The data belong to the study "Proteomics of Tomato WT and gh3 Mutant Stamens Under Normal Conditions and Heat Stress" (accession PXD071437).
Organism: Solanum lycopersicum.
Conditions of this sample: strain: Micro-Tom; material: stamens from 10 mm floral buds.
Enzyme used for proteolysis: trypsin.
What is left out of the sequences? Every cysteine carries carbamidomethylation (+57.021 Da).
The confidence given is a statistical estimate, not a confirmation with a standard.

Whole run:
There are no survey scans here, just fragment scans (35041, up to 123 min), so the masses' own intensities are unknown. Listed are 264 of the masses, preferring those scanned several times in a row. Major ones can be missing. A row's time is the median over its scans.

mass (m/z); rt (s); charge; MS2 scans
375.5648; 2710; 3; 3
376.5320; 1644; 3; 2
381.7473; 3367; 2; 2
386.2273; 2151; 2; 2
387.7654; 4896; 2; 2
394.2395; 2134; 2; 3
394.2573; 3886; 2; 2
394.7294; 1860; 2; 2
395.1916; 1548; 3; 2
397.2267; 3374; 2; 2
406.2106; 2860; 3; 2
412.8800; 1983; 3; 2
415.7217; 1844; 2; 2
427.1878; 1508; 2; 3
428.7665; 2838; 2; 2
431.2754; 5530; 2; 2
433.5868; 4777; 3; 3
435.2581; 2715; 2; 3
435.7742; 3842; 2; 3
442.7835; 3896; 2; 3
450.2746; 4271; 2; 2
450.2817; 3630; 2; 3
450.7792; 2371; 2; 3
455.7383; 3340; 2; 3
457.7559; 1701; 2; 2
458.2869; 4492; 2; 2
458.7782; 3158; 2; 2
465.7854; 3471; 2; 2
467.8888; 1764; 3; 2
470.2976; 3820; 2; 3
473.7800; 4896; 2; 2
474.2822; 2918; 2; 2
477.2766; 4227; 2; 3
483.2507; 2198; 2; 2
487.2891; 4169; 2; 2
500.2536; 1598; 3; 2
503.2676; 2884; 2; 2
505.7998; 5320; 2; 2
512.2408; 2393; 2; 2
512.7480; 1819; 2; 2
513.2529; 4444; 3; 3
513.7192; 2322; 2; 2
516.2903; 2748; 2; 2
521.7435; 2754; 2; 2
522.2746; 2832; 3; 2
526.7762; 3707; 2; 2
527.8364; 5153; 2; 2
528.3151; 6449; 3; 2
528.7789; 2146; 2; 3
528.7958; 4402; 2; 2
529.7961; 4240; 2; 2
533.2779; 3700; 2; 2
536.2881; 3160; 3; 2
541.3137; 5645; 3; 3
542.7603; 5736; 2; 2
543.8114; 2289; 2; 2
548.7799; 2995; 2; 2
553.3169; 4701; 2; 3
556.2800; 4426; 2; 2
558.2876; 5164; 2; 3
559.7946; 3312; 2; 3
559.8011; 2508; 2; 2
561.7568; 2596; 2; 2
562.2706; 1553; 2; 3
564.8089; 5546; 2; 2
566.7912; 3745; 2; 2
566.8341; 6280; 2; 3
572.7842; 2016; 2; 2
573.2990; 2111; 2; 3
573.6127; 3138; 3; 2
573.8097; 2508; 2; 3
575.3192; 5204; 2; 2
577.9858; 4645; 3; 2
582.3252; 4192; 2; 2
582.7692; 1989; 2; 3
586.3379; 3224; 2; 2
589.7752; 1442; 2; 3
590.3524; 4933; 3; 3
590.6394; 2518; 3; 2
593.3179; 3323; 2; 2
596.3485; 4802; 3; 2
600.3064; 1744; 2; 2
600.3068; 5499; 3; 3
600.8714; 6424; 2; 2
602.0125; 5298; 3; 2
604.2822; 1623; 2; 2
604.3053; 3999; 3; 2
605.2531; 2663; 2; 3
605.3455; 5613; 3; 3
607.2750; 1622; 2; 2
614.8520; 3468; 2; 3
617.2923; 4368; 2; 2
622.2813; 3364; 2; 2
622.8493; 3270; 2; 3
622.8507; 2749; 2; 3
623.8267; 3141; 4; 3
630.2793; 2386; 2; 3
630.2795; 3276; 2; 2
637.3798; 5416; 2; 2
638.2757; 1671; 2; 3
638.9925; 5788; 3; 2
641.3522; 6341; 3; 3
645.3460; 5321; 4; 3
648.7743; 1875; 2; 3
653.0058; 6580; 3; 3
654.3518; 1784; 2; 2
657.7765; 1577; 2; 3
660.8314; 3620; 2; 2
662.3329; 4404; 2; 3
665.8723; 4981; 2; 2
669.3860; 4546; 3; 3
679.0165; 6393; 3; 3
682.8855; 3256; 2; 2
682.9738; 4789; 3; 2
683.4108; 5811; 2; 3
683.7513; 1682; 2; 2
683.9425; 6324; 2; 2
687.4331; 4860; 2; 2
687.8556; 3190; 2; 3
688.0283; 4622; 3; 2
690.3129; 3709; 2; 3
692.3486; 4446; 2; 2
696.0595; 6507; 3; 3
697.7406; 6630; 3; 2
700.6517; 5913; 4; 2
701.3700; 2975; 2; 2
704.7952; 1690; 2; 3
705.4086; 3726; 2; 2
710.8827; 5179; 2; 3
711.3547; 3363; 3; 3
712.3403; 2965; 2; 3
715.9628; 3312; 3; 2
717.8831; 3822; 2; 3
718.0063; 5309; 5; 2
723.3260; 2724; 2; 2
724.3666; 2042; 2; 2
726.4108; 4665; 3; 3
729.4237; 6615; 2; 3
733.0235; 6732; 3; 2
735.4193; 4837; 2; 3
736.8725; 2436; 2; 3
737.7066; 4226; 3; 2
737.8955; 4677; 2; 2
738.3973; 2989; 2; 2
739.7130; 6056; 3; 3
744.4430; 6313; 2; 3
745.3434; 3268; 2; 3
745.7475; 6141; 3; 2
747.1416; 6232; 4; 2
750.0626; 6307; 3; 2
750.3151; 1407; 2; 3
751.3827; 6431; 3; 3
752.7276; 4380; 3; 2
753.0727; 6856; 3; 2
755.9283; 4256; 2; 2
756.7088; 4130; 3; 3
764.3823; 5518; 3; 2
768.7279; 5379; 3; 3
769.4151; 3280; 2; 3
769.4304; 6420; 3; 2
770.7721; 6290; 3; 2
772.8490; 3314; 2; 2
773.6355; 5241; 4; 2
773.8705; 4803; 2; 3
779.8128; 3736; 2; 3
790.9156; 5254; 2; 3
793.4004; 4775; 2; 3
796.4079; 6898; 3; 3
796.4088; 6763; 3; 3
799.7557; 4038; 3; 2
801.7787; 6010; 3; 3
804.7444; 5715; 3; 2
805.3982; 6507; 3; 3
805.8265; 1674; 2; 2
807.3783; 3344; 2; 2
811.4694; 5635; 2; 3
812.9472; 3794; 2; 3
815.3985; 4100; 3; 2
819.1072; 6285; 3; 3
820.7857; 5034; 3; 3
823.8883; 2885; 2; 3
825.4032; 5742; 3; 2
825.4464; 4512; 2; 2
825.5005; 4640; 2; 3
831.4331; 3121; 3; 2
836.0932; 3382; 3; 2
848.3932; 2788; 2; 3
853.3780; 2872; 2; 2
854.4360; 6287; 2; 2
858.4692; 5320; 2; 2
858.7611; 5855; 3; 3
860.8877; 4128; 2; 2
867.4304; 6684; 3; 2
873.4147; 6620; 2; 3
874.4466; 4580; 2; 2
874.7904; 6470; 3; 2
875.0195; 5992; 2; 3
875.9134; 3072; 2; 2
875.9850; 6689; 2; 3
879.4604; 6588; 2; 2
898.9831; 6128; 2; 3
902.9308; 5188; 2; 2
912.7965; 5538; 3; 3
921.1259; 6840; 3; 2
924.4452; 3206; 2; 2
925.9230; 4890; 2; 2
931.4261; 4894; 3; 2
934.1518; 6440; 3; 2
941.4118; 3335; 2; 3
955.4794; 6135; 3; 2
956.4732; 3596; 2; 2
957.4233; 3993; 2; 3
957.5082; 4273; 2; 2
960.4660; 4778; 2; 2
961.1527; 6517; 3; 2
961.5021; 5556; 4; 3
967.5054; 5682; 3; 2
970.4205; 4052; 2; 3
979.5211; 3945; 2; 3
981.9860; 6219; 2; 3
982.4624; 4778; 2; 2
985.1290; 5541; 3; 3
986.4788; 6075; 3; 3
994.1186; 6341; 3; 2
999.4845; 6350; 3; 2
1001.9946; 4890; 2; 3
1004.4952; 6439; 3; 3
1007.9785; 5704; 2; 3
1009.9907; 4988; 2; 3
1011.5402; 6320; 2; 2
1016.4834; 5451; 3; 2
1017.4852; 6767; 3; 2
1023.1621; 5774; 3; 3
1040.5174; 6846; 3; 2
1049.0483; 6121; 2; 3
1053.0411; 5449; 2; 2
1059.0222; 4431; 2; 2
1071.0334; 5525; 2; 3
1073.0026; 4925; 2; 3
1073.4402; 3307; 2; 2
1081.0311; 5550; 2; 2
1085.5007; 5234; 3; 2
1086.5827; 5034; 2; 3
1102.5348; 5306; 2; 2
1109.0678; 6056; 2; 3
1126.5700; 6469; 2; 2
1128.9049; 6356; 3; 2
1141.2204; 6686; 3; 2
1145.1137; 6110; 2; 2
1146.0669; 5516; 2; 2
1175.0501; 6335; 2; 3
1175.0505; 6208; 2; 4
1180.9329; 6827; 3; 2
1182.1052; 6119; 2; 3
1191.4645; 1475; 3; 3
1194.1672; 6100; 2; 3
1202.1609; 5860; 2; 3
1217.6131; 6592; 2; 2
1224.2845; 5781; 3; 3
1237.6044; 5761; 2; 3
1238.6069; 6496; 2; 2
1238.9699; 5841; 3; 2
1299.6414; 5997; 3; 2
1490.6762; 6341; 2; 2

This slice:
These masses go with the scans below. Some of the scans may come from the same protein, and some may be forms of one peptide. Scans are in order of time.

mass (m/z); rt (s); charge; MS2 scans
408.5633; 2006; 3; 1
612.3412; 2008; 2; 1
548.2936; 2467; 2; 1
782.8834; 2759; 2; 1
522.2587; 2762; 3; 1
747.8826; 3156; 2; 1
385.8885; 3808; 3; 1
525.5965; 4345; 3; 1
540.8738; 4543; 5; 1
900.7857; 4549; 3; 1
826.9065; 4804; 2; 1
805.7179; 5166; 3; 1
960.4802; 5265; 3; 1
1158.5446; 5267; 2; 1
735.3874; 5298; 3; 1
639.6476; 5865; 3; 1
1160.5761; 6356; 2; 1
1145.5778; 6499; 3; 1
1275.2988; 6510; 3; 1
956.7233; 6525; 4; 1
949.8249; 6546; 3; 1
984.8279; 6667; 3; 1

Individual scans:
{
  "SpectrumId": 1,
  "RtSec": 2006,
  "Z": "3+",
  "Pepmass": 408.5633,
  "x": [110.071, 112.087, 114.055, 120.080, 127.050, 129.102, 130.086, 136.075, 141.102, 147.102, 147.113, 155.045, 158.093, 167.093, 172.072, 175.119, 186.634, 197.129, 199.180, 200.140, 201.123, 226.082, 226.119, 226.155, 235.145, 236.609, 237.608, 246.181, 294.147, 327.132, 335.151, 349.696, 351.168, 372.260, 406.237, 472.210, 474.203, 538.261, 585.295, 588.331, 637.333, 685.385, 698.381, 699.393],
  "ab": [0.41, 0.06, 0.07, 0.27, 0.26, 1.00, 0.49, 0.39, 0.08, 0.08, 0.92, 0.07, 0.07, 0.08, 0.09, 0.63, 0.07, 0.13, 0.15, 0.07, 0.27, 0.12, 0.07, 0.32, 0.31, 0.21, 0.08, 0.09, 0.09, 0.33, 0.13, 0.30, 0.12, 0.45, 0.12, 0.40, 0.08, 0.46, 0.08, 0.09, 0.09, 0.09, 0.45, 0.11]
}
Rank 1: GNQLLPNDPKK
Match confidence: 99%
Peak annotations: 129.102 is y1-H2O; 130.086 is y1-NH3; 147.113 is y1; 155.045 is b2-NH3; 172.072 is b2; 186.634 is y3++; 235.145 is y4-H2O++; 327.132 is int(PND); 349.696 is y6++; 372.260 is y3; 406.237 is y7++; 698.381 is y6

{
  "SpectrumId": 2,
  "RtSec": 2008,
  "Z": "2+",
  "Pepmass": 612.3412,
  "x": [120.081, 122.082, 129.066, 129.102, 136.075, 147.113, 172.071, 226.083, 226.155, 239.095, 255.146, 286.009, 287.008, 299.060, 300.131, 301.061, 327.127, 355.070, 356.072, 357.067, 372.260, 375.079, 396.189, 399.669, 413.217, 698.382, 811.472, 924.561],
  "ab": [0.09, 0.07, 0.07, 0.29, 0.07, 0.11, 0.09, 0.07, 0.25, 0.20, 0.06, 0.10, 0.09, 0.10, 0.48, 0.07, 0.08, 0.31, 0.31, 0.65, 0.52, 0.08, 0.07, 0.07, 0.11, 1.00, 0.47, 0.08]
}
The same neutral mass as scan 1, at another charge and at about the same time. Recurring here: that scan's b2, y1, y3 and y6.
Rank 1: GNQLLPNDPKK
Match confidence: 99%
Peak annotations: 129.102 is y1-H2O; 147.113 is y1; 172.071 is b2; 226.155 is int(PK); 300.131 is b3; 372.260 is y3; 396.189 is b4-NH3; 413.217 is b4; 698.382 is y6; 811.472 is y7; 924.561 is y8

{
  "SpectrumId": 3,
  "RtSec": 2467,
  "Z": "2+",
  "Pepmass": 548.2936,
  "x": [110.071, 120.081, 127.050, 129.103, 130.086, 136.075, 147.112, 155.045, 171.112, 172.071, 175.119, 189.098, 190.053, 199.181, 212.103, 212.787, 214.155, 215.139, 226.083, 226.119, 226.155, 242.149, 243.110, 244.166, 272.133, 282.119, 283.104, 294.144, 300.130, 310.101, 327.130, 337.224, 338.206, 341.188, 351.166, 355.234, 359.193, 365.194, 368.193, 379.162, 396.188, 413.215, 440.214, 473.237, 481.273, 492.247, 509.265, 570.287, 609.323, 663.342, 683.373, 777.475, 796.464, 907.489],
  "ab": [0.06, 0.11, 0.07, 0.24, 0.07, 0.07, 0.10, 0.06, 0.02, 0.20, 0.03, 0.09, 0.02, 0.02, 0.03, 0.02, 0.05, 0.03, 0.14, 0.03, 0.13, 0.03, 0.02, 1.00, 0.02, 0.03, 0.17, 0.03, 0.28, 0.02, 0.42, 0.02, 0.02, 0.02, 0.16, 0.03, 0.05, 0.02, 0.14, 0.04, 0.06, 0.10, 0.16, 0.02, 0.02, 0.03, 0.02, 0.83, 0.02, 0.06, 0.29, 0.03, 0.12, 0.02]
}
Relative to scan 2, this peptide measures about 128.10 Da lighter. Recurring here: scan 2's b2, b3, b4 and y1. Moved by the same mass: scan 2's y3 to 244.166 (y2 here), y6 to 570.287 (y5 here), y7 to 683.373 (y6 here), y8 to 796.464 (y7 here).
Rank 1: GNQLLPNDPK
Match confidence: 99%
Peak annotations: 129.103 is y1-H2O; 130.086 is y1-NH3; 147.112 is y1; 155.045 is b2-NH3; 172.071 is b2; 212.103 is int(PN); 214.155 is int(QL-CO); 226.155 is y2-H2O; 242.149 is int(QL); 243.110 is int(NQ); 244.166 is y2; 272.133 is a3; 282.119 is b3-H2O; 283.104 is b3-NH3; 300.130 is b3; 327.130 is int(PND); 355.234 is int(QLL); 359.193 is y3; 396.188 is b4-NH3; 413.215 is b4; 440.214 is int(LPND); 473.237 is y4; 570.287 is y5; 683.373 is y6; 796.464 is y7; 907.489 is y8-NH3

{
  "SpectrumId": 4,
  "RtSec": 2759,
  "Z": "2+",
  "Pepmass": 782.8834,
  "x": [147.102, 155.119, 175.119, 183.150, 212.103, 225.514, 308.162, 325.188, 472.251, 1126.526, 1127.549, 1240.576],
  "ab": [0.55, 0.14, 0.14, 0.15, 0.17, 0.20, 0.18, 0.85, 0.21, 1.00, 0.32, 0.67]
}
Rank 1: NPINPIDVDDSHTK
Match confidence: 90%
Peak annotations: 212.103 is b2; 308.162 is b3-NH3; 325.188 is b3; 472.251 is y4; 1126.526 is y10; 1240.576 is y11

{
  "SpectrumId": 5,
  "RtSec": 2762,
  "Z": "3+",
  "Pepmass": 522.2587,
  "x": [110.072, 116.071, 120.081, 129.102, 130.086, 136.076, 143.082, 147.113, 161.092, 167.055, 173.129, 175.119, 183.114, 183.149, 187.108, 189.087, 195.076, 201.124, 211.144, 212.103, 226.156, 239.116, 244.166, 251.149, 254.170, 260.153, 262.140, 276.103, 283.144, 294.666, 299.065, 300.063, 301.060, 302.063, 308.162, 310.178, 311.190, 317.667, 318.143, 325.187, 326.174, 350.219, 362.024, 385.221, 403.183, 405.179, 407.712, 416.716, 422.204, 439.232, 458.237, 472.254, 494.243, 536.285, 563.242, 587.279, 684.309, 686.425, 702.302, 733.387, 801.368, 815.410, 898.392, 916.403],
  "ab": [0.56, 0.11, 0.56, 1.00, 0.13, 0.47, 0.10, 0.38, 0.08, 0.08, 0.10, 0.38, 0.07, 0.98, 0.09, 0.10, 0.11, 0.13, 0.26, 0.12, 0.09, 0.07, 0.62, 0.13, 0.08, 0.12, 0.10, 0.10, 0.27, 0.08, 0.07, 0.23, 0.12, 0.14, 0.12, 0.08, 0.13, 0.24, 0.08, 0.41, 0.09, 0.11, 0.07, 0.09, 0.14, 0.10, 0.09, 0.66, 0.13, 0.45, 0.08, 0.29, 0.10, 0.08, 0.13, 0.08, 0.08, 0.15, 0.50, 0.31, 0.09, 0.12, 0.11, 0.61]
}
The same neutral mass as scan 4, at another charge and at about the same time. Shared peaks include scan 4's b2, b3 and y4.
Rank 1: NPINPIDVDDSHTK
Match confidence: 99%
Peak annotations: 110.072 is immonium H; 116.071 is y2-NH3++; 129.102 is y1-H2O; 130.086 is y1-NH3; 147.113 is y1; 195.076 is b2-NH3; 212.103 is b2; 308.162 is b3-NH3; 325.187 is b3; 326.174 is int(PID); 385.221 is y3; 422.204 is b4-NH3; 439.232 is b4; 472.254 is y4; 536.285 is b5; 587.279 is y5; 702.302 is y6; 801.368 is y7; 898.392 is y8-H2O; 916.403 is y8

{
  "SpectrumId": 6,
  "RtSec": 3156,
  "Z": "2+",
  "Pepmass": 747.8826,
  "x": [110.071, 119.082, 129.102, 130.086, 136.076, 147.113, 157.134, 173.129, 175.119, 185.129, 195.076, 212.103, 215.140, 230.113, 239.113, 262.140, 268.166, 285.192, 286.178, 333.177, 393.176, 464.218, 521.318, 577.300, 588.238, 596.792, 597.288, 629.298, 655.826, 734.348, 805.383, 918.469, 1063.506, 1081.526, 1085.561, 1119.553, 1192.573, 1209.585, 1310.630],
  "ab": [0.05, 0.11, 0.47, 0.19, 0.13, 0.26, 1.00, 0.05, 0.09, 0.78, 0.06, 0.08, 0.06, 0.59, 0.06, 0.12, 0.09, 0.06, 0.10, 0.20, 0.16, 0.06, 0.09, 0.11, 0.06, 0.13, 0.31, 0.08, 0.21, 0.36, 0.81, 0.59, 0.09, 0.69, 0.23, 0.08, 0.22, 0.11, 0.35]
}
Rank 1: AITQYIAHTYADK
Match confidence: 99%
Peak annotations: 110.071 is immonium H; 129.102 is y1-H2O; 130.086 is y1-NH3; 136.076 is immonium Y; 147.113 is y1; 157.134 is a2; 185.129 is b2; 212.103 is int(TQ-H2O); 215.140 is int(IT); 230.113 is int(TQ); 239.113 is int(HT); 262.140 is y2; 268.166 is b3-H2O; 286.178 is b3; 333.177 is y3; 393.176 is int(TQY); 577.300 is b5; 596.792 is y10-NH3++; 597.288 is y5; 655.826 is y11++; 734.348 is y6; 805.383 is y7; 918.469 is y8; 1081.526 is y9; 1192.573 is y10-NH3; 1209.585 is y10; 1310.630 is y11

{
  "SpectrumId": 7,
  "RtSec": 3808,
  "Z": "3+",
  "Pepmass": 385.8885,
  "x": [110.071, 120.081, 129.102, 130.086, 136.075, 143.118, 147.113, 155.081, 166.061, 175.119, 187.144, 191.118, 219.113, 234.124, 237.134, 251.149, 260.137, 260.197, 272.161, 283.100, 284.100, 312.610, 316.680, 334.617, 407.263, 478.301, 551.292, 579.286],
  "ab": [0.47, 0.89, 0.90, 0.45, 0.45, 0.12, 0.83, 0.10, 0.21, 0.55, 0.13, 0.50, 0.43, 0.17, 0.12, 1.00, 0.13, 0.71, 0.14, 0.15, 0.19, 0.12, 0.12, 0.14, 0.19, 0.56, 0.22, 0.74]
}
Rank 1: LHVGDGVAFLK
Match confidence: 99%
Peak annotations: 110.071 is immonium H; 120.081 is immonium F; 129.102 is y1-H2O; 130.086 is y1-NH3; 147.113 is y1; 191.118 is int(AF-CO); 219.113 is int(AF); 237.134 is int(HV); 251.149 is b2; 260.197 is y2; 407.263 is y3; 478.301 is y4; 551.292 is a6; 579.286 is b6

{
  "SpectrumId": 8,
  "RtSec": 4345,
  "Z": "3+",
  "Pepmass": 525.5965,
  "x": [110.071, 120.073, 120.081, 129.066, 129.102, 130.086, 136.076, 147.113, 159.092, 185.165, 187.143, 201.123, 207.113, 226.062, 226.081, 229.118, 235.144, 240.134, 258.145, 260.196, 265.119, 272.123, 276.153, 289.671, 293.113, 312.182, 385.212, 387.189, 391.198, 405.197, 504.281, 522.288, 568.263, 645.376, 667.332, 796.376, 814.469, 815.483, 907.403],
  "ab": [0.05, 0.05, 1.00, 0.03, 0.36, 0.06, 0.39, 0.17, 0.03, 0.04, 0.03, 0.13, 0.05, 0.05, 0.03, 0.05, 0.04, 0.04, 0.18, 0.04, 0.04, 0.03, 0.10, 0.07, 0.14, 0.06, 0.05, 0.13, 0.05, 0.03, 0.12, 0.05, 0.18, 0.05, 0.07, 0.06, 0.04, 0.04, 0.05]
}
Rank 1: FKDIFQEVYEEK
Match confidence: 99%
Peak annotations: 120.081 is immonium F; 129.102 is y1-H2O; 130.086 is y1-NH3; 136.076 is immonium Y; 147.113 is y1; 201.123 is int(DI-CO); 229.118 is int(DI); 258.145 is y2-H2O; 265.119 is int(YE-CO); 276.153 is y2; 293.113 is int(YE); 387.189 is y3-H2O; 391.198 is b3; 405.197 is y3; 504.281 is b4; 568.263 is y4; 667.332 is y5; 796.376 is y6; 907.403 is y7-NH3

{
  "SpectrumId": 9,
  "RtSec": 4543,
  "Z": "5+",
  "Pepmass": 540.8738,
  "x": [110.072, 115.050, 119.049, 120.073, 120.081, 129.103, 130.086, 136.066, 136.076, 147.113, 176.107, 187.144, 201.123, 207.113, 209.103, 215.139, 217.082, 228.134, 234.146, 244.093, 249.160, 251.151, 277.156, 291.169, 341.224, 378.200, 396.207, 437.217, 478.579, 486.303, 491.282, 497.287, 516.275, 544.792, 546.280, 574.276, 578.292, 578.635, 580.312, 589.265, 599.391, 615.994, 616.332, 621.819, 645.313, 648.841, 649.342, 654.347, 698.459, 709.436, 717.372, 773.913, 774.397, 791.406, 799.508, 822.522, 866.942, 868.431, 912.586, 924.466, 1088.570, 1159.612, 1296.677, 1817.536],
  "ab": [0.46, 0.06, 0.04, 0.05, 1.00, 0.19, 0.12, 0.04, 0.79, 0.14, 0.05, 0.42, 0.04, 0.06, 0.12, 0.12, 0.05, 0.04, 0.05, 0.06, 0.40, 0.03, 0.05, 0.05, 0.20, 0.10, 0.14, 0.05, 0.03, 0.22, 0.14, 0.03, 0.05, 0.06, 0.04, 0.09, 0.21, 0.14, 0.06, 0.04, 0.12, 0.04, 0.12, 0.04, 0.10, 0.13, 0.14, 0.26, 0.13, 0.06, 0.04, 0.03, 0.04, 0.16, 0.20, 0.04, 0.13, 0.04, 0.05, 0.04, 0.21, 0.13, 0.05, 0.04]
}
Rank 1: YLGGESFTLADLHHAPSLHYLSGSK
Match confidence: 99%
Peak annotations: 110.072 is immonium H; 115.050 is int(GG); 120.081 is immonium F; 129.103 is y1-H2O; 130.086 is y1-NH3; 136.076 is immonium Y; 147.113 is y1; 187.144 is int(TL-CO); 201.123 is int(SL); 209.103 is int(HA); 215.139 is int(TL); 217.082 is int(ES); 228.134 is int(LGG); 234.146 is y2; 244.093 is int(GGE); 249.160 is a2; 251.151 is int(LH); 277.156 is b2; 291.169 is y3; 378.200 is y4; 396.207 is y7++; 437.217 is int(ADLH); 478.579 is y13+++; 491.282 is y5; 516.275 is y14+++; 544.792 is y10++; 578.292 is y16+++; 580.312 is y11++; 589.265 is b6-H2O; 615.994 is y17+++; 648.841 is y12++; 649.342 is y12++ M+1; 654.347 is y6; 717.372 is y13++; 773.913 is y14++; 791.406 is y7; 866.942 is y16++; 1088.570 is y10; 1159.612 is y11; 1296.677 is y12

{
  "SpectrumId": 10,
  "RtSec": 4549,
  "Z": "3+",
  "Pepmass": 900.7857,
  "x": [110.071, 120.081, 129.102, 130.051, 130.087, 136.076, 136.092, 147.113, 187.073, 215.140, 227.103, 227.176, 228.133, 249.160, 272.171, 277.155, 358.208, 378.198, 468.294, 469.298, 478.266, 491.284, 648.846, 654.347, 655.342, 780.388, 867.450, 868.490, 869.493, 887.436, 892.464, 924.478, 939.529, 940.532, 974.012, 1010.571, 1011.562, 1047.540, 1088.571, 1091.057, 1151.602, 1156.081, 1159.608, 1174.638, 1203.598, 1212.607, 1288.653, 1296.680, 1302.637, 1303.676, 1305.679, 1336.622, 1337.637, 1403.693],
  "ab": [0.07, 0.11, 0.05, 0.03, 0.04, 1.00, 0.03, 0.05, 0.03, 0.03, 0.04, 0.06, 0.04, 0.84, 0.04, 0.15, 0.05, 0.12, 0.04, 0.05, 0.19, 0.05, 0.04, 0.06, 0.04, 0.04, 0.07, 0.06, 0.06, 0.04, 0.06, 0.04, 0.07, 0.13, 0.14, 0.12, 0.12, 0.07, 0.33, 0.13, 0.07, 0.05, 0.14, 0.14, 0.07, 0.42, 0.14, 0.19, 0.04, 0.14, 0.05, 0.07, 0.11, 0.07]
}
Same neutral mass as scan 9, in a different charge state and at about the same time. Recurring here: scan 9's y1, y4, y5, y6, y10, y11, y12 and y12++.
Rank 1: YLGGESFTLADLHHAPSLHYLSGSK
Match confidence: 90%
Peak annotations: 110.071 is immonium H; 120.081 is immonium F; 129.102 is y1-H2O; 130.087 is y1-NH3; 136.076 is immonium Y; 147.113 is y1; 187.073 is int(GE); 215.140 is int(TL); 228.133 is int(LGG); 249.160 is a2; 277.155 is b2; 378.198 is y4; 491.284 is y5; 648.846 is y12++; 654.347 is y6; 974.012 is y18++; 1047.540 is y19++; 1088.571 is y10; 1091.057 is y20++; 1159.608 is y11; 1203.598 is y23-H2O++; 1212.607 is y23++; 1296.680 is y12

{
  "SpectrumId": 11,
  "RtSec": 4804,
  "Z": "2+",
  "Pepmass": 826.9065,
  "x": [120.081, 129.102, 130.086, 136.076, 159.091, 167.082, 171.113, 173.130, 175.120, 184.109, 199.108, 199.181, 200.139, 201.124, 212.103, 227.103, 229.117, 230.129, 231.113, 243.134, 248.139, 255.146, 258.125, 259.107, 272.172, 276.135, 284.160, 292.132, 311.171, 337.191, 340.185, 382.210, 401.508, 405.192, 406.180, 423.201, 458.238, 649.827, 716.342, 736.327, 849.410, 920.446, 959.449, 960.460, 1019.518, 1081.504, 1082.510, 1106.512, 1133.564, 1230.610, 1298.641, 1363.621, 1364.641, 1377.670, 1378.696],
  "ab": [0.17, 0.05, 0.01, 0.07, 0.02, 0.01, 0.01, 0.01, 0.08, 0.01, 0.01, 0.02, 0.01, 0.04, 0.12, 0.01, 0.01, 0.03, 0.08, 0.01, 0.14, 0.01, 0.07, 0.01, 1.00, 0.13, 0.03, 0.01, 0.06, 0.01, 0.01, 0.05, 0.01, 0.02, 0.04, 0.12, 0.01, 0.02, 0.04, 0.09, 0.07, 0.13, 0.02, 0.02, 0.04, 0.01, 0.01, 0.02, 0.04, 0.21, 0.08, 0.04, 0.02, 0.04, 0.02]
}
Rank 1: QFFPNVAIGYEDPR
Match confidence: 99%
Peak annotations: 120.081 is immonium F; 136.076 is immonium Y; 171.113 is int(VA); 175.120 is y1; 184.109 is int(PN-CO); 212.103 is int(PN); 248.139 is a2; 255.146 is y2-NH3; 258.125 is b2-H2O; 259.107 is b2-NH3; 272.172 is y2; 276.135 is b2; 311.171 is int(PNV); 382.210 is int(PNVA); 405.192 is b3-H2O; 406.180 is b3-NH3; 423.201 is b3; 458.238 is int(FPNV); 716.342 is b6-NH3; 736.327 is y6; 849.410 is y7; 920.446 is y8; 1019.518 is y9; 1133.564 is y10; 1230.610 is y11; 1363.621 is b12-H2O; 1377.670 is y12

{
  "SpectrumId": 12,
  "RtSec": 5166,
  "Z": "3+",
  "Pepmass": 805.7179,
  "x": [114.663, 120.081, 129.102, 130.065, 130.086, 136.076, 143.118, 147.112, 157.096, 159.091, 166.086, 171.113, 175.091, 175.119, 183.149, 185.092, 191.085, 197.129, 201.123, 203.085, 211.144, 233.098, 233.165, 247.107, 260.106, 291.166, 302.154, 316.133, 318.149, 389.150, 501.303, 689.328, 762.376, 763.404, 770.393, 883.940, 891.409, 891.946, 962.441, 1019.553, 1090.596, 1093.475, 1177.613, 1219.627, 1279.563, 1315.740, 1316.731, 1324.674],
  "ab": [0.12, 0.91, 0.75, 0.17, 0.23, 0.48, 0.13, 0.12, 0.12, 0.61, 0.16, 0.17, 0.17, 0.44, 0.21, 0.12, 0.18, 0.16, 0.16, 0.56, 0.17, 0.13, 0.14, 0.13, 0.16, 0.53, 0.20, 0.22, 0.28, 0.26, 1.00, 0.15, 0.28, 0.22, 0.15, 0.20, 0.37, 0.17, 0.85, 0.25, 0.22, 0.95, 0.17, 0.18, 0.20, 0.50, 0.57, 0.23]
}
Rank 1: MAVM[Oxidation]SVWM[Oxidation]EVEAQKFDPIGSK
Match confidence: 90%
Peak annotations: 120.081 is immonium F; 129.102 is y1-H2O; 130.086 is y1-NH3; 147.112 is y1; 159.091 is immonium W; 175.091 is a2; 203.085 is b2; 291.166 is y3; 302.154 is b3; 318.149 is int(AVM[Oxidation]); 501.303 is y5; 763.404 is y7; 891.409 is b15-H2O++; 1019.553 is y9; 1090.596 is y10; 1219.627 is y11

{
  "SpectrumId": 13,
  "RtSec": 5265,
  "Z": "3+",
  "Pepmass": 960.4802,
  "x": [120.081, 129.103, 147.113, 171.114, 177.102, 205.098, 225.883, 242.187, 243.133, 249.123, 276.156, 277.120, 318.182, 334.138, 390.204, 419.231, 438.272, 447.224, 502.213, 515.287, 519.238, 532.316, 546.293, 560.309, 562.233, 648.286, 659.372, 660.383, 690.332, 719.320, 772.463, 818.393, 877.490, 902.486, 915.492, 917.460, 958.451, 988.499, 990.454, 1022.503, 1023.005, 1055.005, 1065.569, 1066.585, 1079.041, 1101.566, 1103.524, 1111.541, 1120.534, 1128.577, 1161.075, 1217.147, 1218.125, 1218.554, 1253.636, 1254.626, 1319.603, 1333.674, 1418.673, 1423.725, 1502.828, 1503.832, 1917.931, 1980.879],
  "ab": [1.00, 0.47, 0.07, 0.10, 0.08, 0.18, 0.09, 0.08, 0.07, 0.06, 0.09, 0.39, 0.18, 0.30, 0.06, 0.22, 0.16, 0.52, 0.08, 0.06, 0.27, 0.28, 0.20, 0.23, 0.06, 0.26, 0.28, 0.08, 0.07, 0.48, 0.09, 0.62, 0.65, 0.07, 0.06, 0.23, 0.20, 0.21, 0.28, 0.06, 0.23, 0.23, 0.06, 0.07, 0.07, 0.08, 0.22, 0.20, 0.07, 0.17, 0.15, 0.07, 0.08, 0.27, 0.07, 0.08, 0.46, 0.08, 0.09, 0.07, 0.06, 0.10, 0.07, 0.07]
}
Rank 1: LGFEIVIKPM[Oxidation]LGM[Oxidation]VTDDAVVAENEEK
Match confidence: 90%
Peak annotations: 120.081 is immonium F; 129.103 is y1-H2O; 147.113 is y1; 171.114 is b2; 177.102 is int(GF-CO); 205.098 is int(GF); 242.187 is int(IK); 243.133 is int(EI); 249.123 is int(FE-CO); 276.156 is y2; 277.120 is int(FE); 318.182 is b3; 334.138 is int(GFE); 390.204 is int(FEI); 419.231 is a4; 447.224 is b4; 502.213 is y4-NH3; 519.238 is y4; 532.316 is a5; 560.309 is b5; 648.286 is y5; 659.372 is b6; 719.320 is y6; 772.463 is b7; 818.393 is y7; 917.460 is y8; 958.451 is y18-CH4SO++; 988.499 is y9; 990.454 is y18++; 1103.524 is y10; 1218.554 is y11; 1319.603 is y12; 1418.673 is y13

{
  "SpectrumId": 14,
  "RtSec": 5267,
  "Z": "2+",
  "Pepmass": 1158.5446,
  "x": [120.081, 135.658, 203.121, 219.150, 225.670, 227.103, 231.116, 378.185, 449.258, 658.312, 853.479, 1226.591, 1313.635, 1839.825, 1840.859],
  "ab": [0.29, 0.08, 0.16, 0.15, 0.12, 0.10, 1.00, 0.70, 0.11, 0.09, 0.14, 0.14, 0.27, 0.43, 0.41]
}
Rank 1: MVFVPENGESPTELDVYDFK
Match confidence: 90%
Peak annotations: 120.081 is immonium F; 203.121 is a2; 227.103 is int(PE); 231.116 is b2; 378.185 is b3; 1226.591 is y10; 1313.635 is y11; 1839.825 is y16

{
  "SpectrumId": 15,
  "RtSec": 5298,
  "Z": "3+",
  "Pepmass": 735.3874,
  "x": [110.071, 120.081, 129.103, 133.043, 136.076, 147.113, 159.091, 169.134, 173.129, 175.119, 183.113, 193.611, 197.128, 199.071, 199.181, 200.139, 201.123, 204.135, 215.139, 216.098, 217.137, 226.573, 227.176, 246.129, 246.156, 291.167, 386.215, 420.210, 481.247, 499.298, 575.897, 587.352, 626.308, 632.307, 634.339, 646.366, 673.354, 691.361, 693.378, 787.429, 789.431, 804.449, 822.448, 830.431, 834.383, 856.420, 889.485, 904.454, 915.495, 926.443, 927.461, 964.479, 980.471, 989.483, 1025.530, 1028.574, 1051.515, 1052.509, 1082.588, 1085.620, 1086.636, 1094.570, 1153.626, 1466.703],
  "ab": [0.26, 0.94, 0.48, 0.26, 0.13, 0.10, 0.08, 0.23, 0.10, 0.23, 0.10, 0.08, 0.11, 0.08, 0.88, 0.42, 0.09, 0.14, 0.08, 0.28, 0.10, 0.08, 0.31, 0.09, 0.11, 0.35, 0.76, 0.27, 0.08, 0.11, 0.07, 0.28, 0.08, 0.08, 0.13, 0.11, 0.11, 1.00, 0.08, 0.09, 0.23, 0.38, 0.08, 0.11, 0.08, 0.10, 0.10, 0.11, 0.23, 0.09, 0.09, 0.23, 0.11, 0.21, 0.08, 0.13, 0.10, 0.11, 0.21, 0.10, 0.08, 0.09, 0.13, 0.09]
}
Rank 1: LLEFVHTLEASCIGTIESGK
Match confidence: 90%
Peak annotations: 110.071 is immonium H; 120.081 is immonium F; 129.103 is y1-H2O; 133.043 is immonium C(cam); 147.113 is y1; 197.128 is int(TL-H2O); 199.181 is a2; 204.135 is y2; 215.139 is int(TL); 227.176 is b2; 291.167 is y3; 420.210 is y4; 634.339 is y6; 673.354 is y7-H2O; 691.361 is y7; 787.429 is y8-NH3; 804.449 is y8; 822.448 is b7-H2O; 964.479 is y9; 980.471 is y18-H2O++; 989.483 is y18++; 1051.515 is y10; 1082.588 is b9; 1153.626 is b10

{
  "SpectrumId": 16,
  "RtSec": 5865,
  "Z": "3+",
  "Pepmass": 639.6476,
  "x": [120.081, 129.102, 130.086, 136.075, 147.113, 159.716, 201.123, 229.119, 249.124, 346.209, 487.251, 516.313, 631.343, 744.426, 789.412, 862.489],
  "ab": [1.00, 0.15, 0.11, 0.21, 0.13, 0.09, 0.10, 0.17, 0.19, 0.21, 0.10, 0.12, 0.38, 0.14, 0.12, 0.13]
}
Rank 1: EFYLNTEEFIDAVAQK
Match confidence: 90%
Peak annotations: 120.081 is immonium F; 129.102 is y1-H2O; 130.086 is y1-NH3; 136.075 is immonium Y; 147.113 is y1; 201.123 is int(ID-CO); 229.119 is int(ID); 249.124 is a2; 346.209 is y3; 516.313 is y5; 631.343 is y6; 744.426 is y7

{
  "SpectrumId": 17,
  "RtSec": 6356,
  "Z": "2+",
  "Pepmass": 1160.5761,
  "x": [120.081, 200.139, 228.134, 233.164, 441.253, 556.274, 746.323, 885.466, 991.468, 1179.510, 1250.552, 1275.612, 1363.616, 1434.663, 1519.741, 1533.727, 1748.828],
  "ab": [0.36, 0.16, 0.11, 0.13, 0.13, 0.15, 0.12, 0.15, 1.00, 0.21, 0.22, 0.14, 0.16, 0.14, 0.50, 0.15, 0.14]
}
Rank 1: NILETSGAVAIAGAAAYCEFYK as its M+1 isotope
Match confidence: 90%
Peak annotations: 120.081 is immonium F; 200.139 is a2; 228.134 is b2; 746.323 is y5; 885.466 is b9; 1179.510 is y10; 1250.552 is y11; 1363.616 is y12; 1434.663 is y13; 1533.727 is y14; 1748.828 is y17

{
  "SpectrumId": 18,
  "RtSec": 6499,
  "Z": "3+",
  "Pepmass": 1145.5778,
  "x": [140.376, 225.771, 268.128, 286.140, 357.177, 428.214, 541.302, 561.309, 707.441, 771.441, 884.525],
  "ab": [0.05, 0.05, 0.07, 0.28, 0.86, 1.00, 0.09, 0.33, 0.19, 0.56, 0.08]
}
Rank 1: AQLDGNQKLLEFVHTLEASCIGTIESGKM[Oxidation]TK
Match confidence: 40%
Peak annotations: 286.140 is int(LDG); 357.177 is int(QLD); 428.214 is b4; 541.302 is b10++

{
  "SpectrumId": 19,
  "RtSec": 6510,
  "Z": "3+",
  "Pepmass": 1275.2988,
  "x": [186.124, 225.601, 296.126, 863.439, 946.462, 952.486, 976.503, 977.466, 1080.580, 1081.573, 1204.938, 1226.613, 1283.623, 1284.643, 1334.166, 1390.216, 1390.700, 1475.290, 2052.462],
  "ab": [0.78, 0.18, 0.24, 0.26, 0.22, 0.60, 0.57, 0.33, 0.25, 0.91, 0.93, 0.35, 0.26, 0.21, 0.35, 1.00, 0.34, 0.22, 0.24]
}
Rank 1: NVPEGTYDAVIVDSSDPIGPAQELFEKPFFESVAR
Match confidence: 60%
Peak annotations: 186.124 is a2; 952.486 is y8; 976.503 is y17++; 1080.580 is y9; 1081.573 is y19++; 1283.623 is y23++

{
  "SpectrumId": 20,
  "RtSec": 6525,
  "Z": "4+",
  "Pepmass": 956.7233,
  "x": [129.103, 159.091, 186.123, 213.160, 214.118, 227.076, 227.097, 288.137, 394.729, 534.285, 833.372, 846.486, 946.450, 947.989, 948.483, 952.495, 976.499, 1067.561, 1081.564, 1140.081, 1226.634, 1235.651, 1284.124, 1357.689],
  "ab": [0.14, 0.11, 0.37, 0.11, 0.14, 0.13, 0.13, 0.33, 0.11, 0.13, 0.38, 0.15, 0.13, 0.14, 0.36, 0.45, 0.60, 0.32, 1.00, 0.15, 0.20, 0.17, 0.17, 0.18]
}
Rank 1: NVPEGTYDAVIVDSSDPIGPAQELFEKPFFESVAR
Match confidence: 60%
Peak annotations: 186.123 is a2; 213.160 is int(VI); 214.118 is b2; 947.989 is y16++; 952.495 is y8; 976.499 is y17++; 1081.564 is y19++

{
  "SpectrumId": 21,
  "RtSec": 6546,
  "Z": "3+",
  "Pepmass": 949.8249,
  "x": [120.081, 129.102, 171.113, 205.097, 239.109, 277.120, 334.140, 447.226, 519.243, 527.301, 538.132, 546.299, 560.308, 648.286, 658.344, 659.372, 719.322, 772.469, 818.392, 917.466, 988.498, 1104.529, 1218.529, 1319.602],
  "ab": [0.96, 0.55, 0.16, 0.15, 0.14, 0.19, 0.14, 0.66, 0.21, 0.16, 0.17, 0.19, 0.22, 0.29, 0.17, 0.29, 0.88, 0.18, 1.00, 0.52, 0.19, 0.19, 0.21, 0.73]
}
Relative to scan 13, the neutral mass is about 31.97 Da lighter. Recurring here: scan 13's b7, y4, y5, y6, y7, y8, y9 and y12.
Rank 1: LGFEIVIKPMLGMVTDDAVVAENEEK
Match confidence: 99%
Peak annotations: 120.081 is immonium F; 129.102 is y1-H2O; 171.113 is b2; 205.097 is int(GF); 277.120 is int(FE); 334.140 is int(GFE); 447.226 is b4; 519.243 is y4; 560.308 is b5; 648.286 is y5; 659.372 is b6; 719.322 is y6; 772.469 is b7; 818.392 is y7; 917.466 is y8; 988.498 is y9; 1319.602 is y12

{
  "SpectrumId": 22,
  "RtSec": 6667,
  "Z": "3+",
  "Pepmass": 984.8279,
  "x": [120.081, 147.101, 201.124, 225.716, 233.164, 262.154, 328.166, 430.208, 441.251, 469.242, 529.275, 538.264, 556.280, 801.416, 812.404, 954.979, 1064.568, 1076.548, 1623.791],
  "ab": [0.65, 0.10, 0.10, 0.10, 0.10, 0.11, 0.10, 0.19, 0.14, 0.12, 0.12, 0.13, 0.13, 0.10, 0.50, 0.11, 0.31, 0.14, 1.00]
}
Rank 1: EPFISLNPFGQVPAFEDGDLKLFESR
Match confidence: 60%
Peak annotations: 120.081 is immonium F; 201.124 is int(IS); 262.154 is y2; 430.208 is int(PFGQ); 469.242 is b4-H2O; 529.275 is int(PFGQV); 538.264 is y4; 556.280 is b5-H2O; 801.416 is b7; 812.404 is y14++; 1064.568 is y9; 1076.548 is y19++; 1623.791 is y14

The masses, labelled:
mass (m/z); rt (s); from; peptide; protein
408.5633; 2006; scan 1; GNQLLPNDPKK; glutathione transferase (A0A3Q7GRY0)
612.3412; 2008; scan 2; GNQLLPNDPKK; glutathione transferase (A0A3Q7GRY0)
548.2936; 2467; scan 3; GNQLLPNDPK; glutathione transferase (A0A3Q7GRY0)
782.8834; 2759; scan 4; NPINPIDVDDSHTK; spermidine synthase (A0A3Q7G1W5)
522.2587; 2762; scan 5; NPINPIDVDDSHTK; spermidine synthase (A0A3Q7G1W5)
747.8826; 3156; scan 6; AITQYIAHTYADK; glutathione transferase (A0A3Q7GRY0)
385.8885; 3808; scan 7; LHVGDGVAFLK; spermidine synthase (A0A3Q7G1W5)
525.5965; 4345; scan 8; FKDIFQEVYEEK; Isocitrate dehydrogenase [NADP] (A0A3Q7F897)
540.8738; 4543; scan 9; YLGGESFTLADLHHAPSLHYLSGSK; glutathione transferase (A0A3Q7GRY0)
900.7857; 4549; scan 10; YLGGESFTLADLHHAPSLHYLSGSK; glutathione transferase (A0A3Q7GRY0)
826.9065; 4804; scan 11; QFFPNVAIGYEDPR; spermidine synthase (A0A3Q7G1W5)
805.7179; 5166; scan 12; MAVM[Oxidation]SVWM[Oxidation]EVEAQKFDPIGSK; glutathione transferase (A0A3Q7GRY0)
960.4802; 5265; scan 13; LGFEIVIKPM[Oxidation]LGM[Oxidation]VTDDAVVAENEEK; glutathione transferase (A0A3Q7GRY0)
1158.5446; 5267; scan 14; MVFVPENGESPTELDVYDFK; Isocitrate dehydrogenase [NADP] (A0A3Q7F897)
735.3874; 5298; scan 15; LLEFVHTLEASCIGTIESGK; Isocitrate dehydrogenase [NADP] (A0A3Q7F897)
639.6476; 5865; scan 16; EFYLNTEEFIDAVAQK; Isocitrate dehydrogenase [NADP] (A0A3Q7F897)
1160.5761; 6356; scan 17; NILETSGAVAIAGAAAYCEFYK as its M+1 isotope; TD2
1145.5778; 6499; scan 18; AQLDGNQKLLEFVHTLEASCIGTIESGKM[Oxidation]TK (only a guess); Isocitrate dehydrogenase [NADP] (A0A3Q7F897), if the peptide is right
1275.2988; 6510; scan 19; NVPEGTYDAVIVDSSDPIGPAQELFEKPFFESVAR (uncertain); spermidine synthase (A0A3Q7G1W5), if the peptide is right
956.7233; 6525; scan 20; NVPEGTYDAVIVDSSDPIGPAQELFEKPFFESVAR (uncertain); spermidine synthase (A0A3Q7G1W5), if the peptide is right
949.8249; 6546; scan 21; LGFEIVIKPMLGMVTDDAVVAENEEK; glutathione transferase (A0A3Q7GRY0)
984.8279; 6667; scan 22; EPFISLNPFGQVPAFEDGDLKLFESR (uncertain); glutathione transferase (A0A3Q7GRY0), if the peptide is right

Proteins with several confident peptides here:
- Scans 1, 2, 3, 6, 9, 10, 12, 13 and 21: 6 peptides of glutathione transferase (A0A3Q7GRY0). These scans cover residues 69-139 and 156-180 of its 408 residues. Scan 22 may belong here too.
- Scans 4, 5, 7 and 11: 3 peptides of spermidine synthase (LOC101263807, A0A3Q7G1W5). These scans cover residues 135-148, 151-161 and 264-277 of its 309 residues. Scans 19 and 20 may belong here too.
- Scans 8, 14, 15 and 16: 4 peptides of Isocitrate dehydrogenase [NADP] (LOC101255848, A0A3Q7F897). These scans cover residues 224-243, 292-303, 421-440 and 457-472 of its 483 residues. Scan 18 may belong here too.